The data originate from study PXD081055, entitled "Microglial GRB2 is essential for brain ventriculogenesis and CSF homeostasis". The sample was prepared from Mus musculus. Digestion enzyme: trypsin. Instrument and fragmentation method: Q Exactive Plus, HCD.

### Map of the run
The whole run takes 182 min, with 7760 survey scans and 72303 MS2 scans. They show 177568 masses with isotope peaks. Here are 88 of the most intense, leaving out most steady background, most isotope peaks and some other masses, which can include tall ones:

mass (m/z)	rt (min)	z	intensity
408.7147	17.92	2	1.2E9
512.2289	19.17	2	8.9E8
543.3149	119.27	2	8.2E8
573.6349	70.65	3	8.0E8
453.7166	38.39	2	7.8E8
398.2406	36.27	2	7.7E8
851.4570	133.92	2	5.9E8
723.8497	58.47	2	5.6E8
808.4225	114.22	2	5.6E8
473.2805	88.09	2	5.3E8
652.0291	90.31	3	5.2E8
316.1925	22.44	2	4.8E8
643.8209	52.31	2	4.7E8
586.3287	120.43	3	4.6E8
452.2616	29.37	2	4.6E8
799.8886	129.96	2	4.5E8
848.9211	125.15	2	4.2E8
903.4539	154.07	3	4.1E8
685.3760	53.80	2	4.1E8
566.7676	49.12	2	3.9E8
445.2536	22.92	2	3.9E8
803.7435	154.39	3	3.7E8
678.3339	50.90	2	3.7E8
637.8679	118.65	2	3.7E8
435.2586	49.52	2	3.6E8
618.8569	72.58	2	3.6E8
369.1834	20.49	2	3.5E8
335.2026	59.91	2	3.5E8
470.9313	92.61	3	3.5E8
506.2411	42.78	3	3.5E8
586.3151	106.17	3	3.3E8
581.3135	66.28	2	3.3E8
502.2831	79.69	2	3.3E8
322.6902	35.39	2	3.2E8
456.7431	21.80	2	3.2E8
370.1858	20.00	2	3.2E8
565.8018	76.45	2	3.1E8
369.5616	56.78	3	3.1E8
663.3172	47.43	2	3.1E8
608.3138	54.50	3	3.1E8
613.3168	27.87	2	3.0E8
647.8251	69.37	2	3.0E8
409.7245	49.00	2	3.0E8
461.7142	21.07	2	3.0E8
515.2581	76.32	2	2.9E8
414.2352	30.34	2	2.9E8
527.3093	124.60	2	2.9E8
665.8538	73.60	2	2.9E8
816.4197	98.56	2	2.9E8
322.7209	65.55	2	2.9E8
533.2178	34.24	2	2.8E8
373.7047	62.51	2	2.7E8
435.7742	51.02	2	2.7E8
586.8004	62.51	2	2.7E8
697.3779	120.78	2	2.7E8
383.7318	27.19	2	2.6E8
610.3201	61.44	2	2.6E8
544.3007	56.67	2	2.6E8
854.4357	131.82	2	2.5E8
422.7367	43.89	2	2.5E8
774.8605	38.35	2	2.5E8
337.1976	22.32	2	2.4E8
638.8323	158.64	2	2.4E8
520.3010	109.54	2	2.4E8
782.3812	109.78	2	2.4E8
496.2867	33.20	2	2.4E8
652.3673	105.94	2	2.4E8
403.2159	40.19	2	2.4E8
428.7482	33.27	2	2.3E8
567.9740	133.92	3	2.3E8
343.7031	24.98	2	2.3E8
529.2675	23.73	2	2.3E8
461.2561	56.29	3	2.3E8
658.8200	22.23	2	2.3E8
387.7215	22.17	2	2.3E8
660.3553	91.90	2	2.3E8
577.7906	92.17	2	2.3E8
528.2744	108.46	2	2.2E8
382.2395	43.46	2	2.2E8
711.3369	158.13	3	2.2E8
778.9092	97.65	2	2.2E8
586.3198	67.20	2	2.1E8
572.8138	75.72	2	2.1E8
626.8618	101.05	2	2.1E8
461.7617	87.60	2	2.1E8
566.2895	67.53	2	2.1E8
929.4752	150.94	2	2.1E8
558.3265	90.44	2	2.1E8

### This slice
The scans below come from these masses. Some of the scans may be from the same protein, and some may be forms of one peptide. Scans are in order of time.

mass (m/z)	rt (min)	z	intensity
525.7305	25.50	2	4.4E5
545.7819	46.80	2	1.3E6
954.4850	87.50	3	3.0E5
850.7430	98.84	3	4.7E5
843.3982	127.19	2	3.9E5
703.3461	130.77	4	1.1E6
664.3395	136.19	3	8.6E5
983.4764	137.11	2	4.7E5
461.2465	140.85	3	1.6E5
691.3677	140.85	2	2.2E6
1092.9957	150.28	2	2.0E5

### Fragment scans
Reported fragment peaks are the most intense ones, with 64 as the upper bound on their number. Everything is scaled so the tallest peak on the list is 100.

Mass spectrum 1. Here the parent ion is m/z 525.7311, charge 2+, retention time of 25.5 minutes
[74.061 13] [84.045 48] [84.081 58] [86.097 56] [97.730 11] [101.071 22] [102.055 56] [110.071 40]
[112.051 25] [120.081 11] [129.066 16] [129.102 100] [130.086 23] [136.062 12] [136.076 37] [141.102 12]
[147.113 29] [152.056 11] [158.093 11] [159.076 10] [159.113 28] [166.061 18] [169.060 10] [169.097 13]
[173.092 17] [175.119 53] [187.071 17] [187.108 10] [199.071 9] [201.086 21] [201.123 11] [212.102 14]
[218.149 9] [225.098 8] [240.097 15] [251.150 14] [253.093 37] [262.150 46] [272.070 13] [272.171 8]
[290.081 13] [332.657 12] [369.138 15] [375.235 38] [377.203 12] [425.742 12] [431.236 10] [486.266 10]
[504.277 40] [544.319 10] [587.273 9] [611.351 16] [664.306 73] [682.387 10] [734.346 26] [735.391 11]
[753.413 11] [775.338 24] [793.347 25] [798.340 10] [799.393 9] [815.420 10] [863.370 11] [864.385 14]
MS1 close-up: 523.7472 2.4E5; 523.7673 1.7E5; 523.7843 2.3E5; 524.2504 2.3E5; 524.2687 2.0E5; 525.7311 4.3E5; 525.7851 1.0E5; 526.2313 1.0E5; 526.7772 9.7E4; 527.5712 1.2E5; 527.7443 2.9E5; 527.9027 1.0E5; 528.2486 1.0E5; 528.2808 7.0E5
Identified fragments:
m/z 175.119: y1
m/z 262.150: y2
m/z 375.235: y3
m/z 504.277: y4
m/z 664.306: y5
m/z 332.657: y5^2
m/z 793.347: y6
m/z 864.385: y7
m/z 187.071: b2
m/z 158.093: y1-NH3
m/z 486.266: y4-H2O
m/z 775.338: y6-H2O
m/z 169.060: b2-H2O
m/z 240.097: b3-H2O
m/z 369.138: b4-H2O
m/z 102.055: a1
m/z 159.076: a2
m/z 84.045: Imm-E-H2O
m/z 86.097: Imm-L/I
Assignment: EGAEC[Carbamidomethyl]ELSR (confidence 99%)
Source protein: Stromal interaction molecule 2 (Stim2, P83093)

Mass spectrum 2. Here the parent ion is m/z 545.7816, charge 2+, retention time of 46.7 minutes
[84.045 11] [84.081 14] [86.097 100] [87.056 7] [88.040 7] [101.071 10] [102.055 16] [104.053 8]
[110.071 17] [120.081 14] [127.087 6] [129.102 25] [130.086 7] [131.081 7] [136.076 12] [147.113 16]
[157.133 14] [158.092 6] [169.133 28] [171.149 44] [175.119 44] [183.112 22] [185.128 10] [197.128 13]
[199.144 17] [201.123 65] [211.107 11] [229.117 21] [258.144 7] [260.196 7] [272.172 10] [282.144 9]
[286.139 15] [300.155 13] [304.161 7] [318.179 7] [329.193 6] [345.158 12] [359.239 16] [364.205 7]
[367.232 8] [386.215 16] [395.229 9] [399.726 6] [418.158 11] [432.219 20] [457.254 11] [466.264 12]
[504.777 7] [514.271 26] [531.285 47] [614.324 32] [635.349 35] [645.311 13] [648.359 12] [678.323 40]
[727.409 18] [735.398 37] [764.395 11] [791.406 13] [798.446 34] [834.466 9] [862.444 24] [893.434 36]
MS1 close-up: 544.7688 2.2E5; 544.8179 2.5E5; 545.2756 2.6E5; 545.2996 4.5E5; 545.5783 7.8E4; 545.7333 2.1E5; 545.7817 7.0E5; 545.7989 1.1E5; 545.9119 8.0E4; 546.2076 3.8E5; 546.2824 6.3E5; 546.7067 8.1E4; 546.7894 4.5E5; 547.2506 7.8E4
Identified fragments:
m/z 175.119: y1
m/z 304.161: y2
m/z 432.219: y3
m/z 531.285: y4
m/z 678.323: y5
m/z 791.406: y6
m/z 862.444: y7
m/z 229.117: b2
m/z 300.155: b3
m/z 158.092: y1-NH3
m/z 614.324: y5-CH4SO
m/z 727.409: y6-CH4SO
m/z 798.446: y7-CH4SO
m/z 211.107: b2-H2O
m/z 282.144: b3-H2O
m/z 395.229: b4-H2O
m/z 102.055: a1
m/z 201.123: a2
m/z 157.133: int AL-CO
m/z 185.128: int AL
m/z 84.045: Imm-E-H2O
m/z 86.097: Imm-L/I
m/z 101.071: Imm-Q
m/z 104.053: Imm-M
Assignment: EVALM[Oxidation]VQER (confidence 99%)
Source protein: Alpha-aminoadipic semialdehyde dehydrogenase (Aldh7a1, Q9DBF1)

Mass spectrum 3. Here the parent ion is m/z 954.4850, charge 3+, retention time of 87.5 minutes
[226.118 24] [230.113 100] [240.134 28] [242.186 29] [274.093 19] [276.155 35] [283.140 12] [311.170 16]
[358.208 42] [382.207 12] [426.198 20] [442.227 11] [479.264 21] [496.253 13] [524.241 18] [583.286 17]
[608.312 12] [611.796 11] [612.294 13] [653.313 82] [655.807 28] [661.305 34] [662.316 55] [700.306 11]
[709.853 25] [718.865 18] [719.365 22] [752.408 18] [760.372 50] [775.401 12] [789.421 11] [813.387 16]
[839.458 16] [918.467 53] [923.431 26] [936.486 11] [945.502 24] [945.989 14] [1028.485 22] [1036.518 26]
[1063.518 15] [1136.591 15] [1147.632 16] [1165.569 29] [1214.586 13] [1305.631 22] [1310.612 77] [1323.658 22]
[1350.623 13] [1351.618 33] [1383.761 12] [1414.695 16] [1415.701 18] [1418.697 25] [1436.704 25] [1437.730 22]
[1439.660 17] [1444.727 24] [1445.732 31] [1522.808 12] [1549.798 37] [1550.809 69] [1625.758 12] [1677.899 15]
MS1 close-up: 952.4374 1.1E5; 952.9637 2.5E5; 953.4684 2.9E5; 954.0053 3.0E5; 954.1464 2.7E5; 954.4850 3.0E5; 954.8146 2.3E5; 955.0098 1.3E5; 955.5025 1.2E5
Identified fragments:
m/z 700.306: y5
m/z 813.387: y6
m/z 1028.485: y9
m/z 1310.612: y12
m/z 655.807: y12^2
m/z 1439.660: y13
m/z 1625.758: y15
m/z 752.408: b7
m/z 936.486: b9
m/z 1136.591: b11
m/z 1550.809: b15
m/z 945.502: b19^2
m/z 918.467: b9-H2O
m/z 1522.808: a15
m/z 283.140: int GQP
Assignment: LRPAEGQPSSLVSVEPGQGGTITTC[Carbamidomethyl]YR picked at isotope +1 (confidence 90%)
Source protein: Kinesin-like protein KIFC2 (Kifc2, O08672)

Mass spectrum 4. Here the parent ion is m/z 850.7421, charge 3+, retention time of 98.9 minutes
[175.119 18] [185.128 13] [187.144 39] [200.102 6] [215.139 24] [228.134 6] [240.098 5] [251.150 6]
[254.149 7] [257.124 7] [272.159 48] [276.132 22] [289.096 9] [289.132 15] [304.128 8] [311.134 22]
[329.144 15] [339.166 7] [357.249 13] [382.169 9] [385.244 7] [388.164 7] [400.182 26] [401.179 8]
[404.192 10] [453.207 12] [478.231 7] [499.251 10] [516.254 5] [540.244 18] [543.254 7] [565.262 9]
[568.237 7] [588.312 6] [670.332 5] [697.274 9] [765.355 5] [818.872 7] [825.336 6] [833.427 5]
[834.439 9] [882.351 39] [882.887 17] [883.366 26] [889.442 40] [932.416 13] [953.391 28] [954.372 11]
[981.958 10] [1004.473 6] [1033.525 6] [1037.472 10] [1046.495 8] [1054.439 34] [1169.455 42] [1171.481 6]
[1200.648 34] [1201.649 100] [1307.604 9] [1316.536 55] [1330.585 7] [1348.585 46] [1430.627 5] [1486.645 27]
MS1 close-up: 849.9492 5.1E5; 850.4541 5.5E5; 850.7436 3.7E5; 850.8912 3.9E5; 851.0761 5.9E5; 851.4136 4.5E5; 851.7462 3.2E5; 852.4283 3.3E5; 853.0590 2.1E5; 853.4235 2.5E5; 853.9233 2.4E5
Identified fragments:
m/z 478.231: y4
m/z 565.262: y5
m/z 889.442: y8
m/z 1004.473: y9
m/z 1348.585: y12
m/z 882.887: y16^2
m/z 932.416: y17^2
m/z 981.958: y18^2
m/z 185.128: b2
m/z 588.312: b5
m/z 1330.585: y12-H2O
m/z 1037.472: y19-NH3^2
m/z 765.355: b14-NH3^2
Assignment: ALFQQVVGAC[Carbamidomethyl]KPC[Carbamidomethyl]SDPNLSMAEK (confidence 90%)
Source protein: Dedicator of cytokinesis protein 3 (Dock3, Q8CIQ7)

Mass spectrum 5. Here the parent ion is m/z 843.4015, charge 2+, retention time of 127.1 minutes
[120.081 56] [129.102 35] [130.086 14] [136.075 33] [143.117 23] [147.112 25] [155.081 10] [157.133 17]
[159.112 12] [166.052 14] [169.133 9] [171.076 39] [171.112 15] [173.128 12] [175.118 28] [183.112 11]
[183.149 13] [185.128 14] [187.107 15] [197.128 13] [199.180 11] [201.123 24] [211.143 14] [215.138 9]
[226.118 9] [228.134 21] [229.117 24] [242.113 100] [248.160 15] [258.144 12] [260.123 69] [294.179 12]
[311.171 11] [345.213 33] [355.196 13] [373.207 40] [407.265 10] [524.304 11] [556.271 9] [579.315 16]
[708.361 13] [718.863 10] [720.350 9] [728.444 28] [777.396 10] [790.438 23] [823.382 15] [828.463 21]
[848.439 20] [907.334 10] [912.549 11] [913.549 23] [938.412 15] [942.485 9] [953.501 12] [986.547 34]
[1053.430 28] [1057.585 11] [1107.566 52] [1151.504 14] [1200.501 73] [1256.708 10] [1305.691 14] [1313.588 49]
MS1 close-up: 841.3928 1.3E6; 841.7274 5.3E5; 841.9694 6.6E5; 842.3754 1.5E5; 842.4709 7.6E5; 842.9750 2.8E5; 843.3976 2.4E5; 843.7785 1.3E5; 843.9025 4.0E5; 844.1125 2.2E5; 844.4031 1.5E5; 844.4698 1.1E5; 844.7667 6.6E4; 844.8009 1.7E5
Identified fragments:
m/z 147.112: y1
m/z 294.179: y2
m/z 407.265: y3
m/z 579.315: y5
m/z 708.361: y6
m/z 823.382: y7
m/z 938.412: y8
m/z 1053.430: y9
m/z 1200.501: y10
m/z 1313.588: y11
m/z 260.123: b3
m/z 373.207: b4
m/z 129.102: y1-H2O
m/z 130.086: y1-NH3
m/z 171.076: b2-H2O
m/z 242.113: b3-H2O
m/z 355.196: b4-H2O
m/z 345.213: a4
m/z 157.133: int AI-CO
m/z 185.128: int AI
m/z 201.123: int DL-CO
m/z 229.117: int DL
m/z 120.081: Imm-F
Assignment: STAIIFDDDEGDLFK (confidence 99%)
Source protein: WASH complex subunit 2 (Washc2, Q6PGL7)

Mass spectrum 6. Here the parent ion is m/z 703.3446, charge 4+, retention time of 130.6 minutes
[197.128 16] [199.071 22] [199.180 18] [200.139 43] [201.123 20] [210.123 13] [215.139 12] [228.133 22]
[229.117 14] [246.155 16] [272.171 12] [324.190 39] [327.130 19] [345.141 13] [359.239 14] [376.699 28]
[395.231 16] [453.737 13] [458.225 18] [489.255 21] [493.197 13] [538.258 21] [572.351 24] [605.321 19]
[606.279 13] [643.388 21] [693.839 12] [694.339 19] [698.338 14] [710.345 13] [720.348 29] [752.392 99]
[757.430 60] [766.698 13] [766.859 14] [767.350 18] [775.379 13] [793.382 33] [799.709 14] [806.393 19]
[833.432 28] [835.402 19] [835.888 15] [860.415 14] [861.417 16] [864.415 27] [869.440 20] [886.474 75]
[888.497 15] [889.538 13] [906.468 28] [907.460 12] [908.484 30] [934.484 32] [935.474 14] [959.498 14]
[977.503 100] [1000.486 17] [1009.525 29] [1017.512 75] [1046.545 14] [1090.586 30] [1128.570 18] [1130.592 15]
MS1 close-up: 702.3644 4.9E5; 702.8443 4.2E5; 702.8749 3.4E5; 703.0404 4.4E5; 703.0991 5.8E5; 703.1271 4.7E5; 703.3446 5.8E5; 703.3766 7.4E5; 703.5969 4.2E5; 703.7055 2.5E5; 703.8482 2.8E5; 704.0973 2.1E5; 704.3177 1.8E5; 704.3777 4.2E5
Identified fragments:
m/z 605.321: y6
m/z 720.348: y7
m/z 833.432: y8
m/z 934.484: y9
m/z 1128.570: y11
m/z 766.859: y14^2
m/z 835.402: y15^2
m/z 766.698: y20^3
m/z 799.709: y21^3
m/z 229.117: b2
m/z 324.190: b3-H2O
m/z 395.231: b4-H2O
m/z 752.392: b7-H2O
m/z 201.123: a2
Assignment: Q[Deamidated]VLAVEEQLEHC[Carbamidomethyl]MLGHTIDLNSGSK picked at isotope +1 (confidence 35%) or QVLAVEEQ[Deamidated]LEHC[Carbamidomethyl]MLGHTIDLNSGSK picked at isotope +1 (confidence 30%) or QVLAVEEQLEHC[Carbamidomethyl]MLGHTIDLNSGSK picked at isotope +2 (confidence 20%)
A deamidated peptide is hard to tell from a heavier isotope of the unmodified one.
Source protein: Ras-related protein Rab-9B (Rab9b, Q8BHH2)

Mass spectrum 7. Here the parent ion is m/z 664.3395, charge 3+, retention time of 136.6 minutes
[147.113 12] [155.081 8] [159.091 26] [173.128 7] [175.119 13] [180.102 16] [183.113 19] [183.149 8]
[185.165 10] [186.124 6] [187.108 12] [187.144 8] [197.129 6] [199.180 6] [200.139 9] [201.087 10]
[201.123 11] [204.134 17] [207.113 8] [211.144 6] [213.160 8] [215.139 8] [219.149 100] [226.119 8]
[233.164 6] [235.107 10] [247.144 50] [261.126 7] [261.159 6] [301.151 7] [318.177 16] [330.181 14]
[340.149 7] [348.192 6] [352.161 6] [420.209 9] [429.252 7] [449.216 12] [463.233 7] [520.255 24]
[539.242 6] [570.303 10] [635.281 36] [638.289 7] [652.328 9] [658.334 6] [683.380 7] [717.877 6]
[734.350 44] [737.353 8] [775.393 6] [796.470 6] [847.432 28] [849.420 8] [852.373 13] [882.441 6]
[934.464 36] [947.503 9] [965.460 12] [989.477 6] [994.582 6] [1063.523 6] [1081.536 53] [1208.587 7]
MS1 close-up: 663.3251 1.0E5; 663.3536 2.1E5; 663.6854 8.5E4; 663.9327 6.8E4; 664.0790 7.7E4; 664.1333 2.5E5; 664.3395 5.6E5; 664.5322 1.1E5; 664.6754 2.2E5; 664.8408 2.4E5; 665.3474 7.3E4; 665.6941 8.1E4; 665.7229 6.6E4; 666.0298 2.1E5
Identified fragments:
m/z 147.113: y1
m/z 204.134: y2
m/z 420.209: y4
m/z 737.353: y7
m/z 852.373: y8
m/z 965.460: y9
m/z 1208.587: y11
m/z 717.877: y13^2
m/z 882.441: y16^2
m/z 186.124: y2-H2O
m/z 187.108: y2-NH3
m/z 340.149: b3-NH3
m/z 539.242: b5-H2O
m/z 652.328: b6-H2O
m/z 200.139: a2
m/z 658.334: parent-H2O^3
Assignment: QVEAELIDKLDSMVSEGK (confidence 99%)
Source protein: Dedicator of cytokinesis protein 3 (Dock3, Q8CIQ7)

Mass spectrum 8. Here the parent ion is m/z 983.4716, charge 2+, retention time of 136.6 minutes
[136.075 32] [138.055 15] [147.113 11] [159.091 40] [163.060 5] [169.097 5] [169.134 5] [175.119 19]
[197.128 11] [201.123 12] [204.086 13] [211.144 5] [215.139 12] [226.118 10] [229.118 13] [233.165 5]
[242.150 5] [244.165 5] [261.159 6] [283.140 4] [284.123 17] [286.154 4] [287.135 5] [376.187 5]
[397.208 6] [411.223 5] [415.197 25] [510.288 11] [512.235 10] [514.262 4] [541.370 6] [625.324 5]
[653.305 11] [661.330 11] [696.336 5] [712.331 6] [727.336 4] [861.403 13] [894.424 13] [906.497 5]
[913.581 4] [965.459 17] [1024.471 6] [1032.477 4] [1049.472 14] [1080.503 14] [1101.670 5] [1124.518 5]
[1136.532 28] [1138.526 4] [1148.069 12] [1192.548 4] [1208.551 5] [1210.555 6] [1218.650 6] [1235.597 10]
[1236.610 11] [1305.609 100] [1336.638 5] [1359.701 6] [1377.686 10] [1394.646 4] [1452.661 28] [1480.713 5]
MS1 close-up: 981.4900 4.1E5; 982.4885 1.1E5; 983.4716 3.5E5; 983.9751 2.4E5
Identified fragments:
m/z 175.119: y1
m/z 894.424: y7
m/z 965.459: y8
m/z 1080.503: y9
m/z 1208.551: y10
m/z 1305.609: y11
m/z 653.305: y11^2
m/z 1452.661: y12
m/z 229.118: b2
m/z 415.197: b3
m/z 514.262: b4
m/z 661.330: b5
m/z 201.123: a2
m/z 226.118: int PQ
m/z 286.154: int WV
m/z 287.135: int ASQ
m/z 376.187: int EVF
m/z 159.091: Imm-W
Assignment: LDWVFPQDASQEEVFR (confidence 99%)
Source protein: Kinesin-like protein KIFC2 (Kifc2, O08672)

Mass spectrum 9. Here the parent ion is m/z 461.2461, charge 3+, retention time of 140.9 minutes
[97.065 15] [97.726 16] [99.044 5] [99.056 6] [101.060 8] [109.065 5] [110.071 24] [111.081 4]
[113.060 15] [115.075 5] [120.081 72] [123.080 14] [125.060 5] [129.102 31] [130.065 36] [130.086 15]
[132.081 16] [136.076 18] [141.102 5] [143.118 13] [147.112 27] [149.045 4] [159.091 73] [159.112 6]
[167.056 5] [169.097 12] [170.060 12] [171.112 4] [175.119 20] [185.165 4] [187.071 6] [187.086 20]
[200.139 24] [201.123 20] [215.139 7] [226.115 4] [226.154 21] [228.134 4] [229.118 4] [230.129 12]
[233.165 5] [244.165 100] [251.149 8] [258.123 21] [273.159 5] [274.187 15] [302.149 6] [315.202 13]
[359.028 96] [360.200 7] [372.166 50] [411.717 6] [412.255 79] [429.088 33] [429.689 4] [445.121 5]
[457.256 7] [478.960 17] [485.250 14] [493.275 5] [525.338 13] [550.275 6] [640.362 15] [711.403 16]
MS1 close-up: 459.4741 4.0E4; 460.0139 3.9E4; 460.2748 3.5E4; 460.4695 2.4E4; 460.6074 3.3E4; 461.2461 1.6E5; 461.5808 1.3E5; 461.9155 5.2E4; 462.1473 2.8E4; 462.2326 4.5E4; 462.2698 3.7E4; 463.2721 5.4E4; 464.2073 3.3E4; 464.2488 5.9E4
Identified fragments:
m/z 147.112: y1
m/z 244.165: y2
m/z 315.202: y3
m/z 412.255: y4
m/z 525.338: y5
m/z 640.362: y6
m/z 711.403: y7
m/z 258.123: b2
m/z 372.166: b3
m/z 485.250: b4
m/z 129.102: y1-H2O
m/z 130.086: y1-NH3
m/z 226.154: y2-H2O
m/z 230.129: a2
m/z 457.256: a4
m/z 159.091: Imm-W
Assignment: AWNIWADIPAPK (confidence 99%)
Source protein: Alpha-aminoadipic semialdehyde dehydrogenase (Aldh7a1, Q9DBF1)

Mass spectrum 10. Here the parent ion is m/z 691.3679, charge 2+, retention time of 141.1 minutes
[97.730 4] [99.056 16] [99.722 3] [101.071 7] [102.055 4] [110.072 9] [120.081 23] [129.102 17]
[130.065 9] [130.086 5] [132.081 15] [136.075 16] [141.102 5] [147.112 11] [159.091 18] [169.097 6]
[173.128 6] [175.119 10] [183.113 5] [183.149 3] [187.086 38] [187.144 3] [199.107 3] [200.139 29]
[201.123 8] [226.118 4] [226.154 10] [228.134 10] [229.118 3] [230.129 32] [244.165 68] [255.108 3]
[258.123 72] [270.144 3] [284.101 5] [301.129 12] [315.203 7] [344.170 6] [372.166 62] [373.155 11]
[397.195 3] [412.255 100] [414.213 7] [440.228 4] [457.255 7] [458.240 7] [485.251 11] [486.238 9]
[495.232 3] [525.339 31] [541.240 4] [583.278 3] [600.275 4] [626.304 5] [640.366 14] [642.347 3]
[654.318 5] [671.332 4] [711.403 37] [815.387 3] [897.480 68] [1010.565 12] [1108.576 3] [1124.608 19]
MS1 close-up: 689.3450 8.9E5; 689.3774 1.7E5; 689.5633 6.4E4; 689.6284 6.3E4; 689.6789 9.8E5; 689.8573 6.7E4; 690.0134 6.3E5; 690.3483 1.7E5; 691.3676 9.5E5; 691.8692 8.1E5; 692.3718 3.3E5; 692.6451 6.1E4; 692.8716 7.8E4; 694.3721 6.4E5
Same neutral mass as scan 9, at another charge and at about the same time. The peaks in common include that scan's b4, y1, y2, y3, y4, y5, y6 and y7.
Identified fragments:
m/z 147.112: y1
m/z 244.165: y2
m/z 315.203: y3
m/z 412.255: y4
m/z 525.339: y5
m/z 640.366: y6
m/z 711.403: y7
m/z 897.480: y8
m/z 1010.565: y9
m/z 1124.608: y10
m/z 258.123: b2
m/z 372.166: b3
m/z 485.251: b4
m/z 671.332: b5
m/z 129.102: y1-H2O
m/z 130.086: y1-NH3
m/z 226.154: y2-H2O
m/z 230.129: a2
m/z 344.170: a3
m/z 457.255: a4
m/z 141.102: int PA-CO
m/z 169.097: int PA
m/z 200.139: int NI-CO
m/z 201.123: int DI-CO
m/z 228.134: int NI
m/z 229.118: int DI
m/z 301.129: int WN
m/z 414.213: int WNI
m/z 486.238: int IWAD
m/z 159.091: Imm-W
Assignment: AWNIWADIPAPK (confidence 99%)
Source protein: Alpha-aminoadipic semialdehyde dehydrogenase (Aldh7a1, Q9DBF1)

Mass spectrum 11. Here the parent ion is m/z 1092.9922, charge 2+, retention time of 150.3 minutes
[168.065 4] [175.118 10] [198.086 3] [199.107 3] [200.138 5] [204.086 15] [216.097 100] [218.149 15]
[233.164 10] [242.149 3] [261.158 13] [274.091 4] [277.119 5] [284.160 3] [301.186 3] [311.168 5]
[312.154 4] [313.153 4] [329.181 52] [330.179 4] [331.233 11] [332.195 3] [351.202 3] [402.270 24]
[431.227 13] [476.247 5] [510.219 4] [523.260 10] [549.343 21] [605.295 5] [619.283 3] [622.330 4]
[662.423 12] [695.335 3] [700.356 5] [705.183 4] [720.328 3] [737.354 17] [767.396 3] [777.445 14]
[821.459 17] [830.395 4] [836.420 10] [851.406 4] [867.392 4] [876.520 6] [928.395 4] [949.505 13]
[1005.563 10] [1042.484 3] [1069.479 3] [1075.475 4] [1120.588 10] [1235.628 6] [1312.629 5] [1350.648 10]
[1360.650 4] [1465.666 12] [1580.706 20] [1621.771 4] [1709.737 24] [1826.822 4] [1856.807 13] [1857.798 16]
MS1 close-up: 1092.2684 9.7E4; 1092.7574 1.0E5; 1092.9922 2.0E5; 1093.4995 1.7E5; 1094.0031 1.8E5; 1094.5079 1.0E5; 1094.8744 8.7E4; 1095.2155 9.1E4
Identified fragments:
m/z 218.149: y2
m/z 331.233: y3
m/z 402.270: y4
m/z 549.343: y5
m/z 662.423: y6
m/z 777.445: y7
m/z 876.520: y8
m/z 1005.563: y9
m/z 1120.588: y10
m/z 1235.628: y11
m/z 1350.648: y12
m/z 1465.666: y13
m/z 1580.706: y14
m/z 1709.737: y15
m/z 1856.807: y16
m/z 1042.484: y18^2
m/z 216.097: b2
m/z 329.181: b3
m/z 476.247: b4
m/z 605.295: b5
m/z 720.328: b6
m/z 200.138: y2-H2O
m/z 198.086: b2-H2O
m/z 311.168: b3-H2O
m/z 312.154: b3-NH3
m/z 301.186: a3
m/z 233.164: int LF-CO
m/z 261.158: int LF
m/z 277.119: int FE
m/z 332.195: int LFA
m/z 1857.798: y16 13C
Assignment: TNLFEDDDDDEVDLFAIAK (confidence 99%)
Source protein: WASH complex subunit 2 (Washc2, Q6PGL7)

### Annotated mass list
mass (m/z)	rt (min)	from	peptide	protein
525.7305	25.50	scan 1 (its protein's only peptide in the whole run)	EGAEC[Carbamidomethyl]ELSR	Stim2 (rests on one peptide)
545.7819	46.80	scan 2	EVALM[Oxidation]VQER	Aldh7a1
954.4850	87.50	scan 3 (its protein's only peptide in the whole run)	LRPAEGQPSSLVSVEPGQGGTITTC[Carbamidomethyl]YR picked at isotope +1	Kifc2 (rests on one peptide)
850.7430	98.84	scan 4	ALFQQVVGAC[Carbamidomethyl]KPC[Carbamidomethyl]SDPNLSMAEK	Dock3
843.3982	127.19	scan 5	STAIIFDDDEGDLFK	Washc2
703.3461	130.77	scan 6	Q[Deamidated]VLAVEEQLEHC[Carbamidomethyl]MLGHTIDLNSGSK picked at isotope +1 (uncertain)	Rab9b
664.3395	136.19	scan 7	QVEAELIDKLDSMVSEGK	Dock3
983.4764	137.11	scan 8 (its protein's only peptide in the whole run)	LDWVFPQDASQEEVFR	Kifc2 (rests on one peptide)
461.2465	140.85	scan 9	AWNIWADIPAPK	Aldh7a1
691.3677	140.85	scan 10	AWNIWADIPAPK	Aldh7a1
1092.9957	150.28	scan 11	TNLFEDDDDDEVDLFAIAK	Washc2

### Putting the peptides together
- Scans 2, 9 and 10: 2 peptides of Alpha-aminoadipic semialdehyde dehydrogenase (Aldh7a1, Q9DBF1). These scans cover residues 98-109 and 281-289 of its 539 residues.
- Scans 3 and 8: 2 peptides of Kinesin-like protein KIFC2 (Kifc2, O08672). These scans cover residues 416-442 and 450-465 of its 792 residues.
- Scans 4 and 7: 2 peptides of Dedicator of cytokinesis protein 3 (Dock3, Q8CIQ7). These scans cover residues 1131-1148 and 1808-1830 of its 2027 residues.
- Scans 5 and 11: 2 peptides of WASH complex subunit 2 (Washc2, Q6PGL7). These scans cover residues 472-486 and 656-674 of its 1334 residues.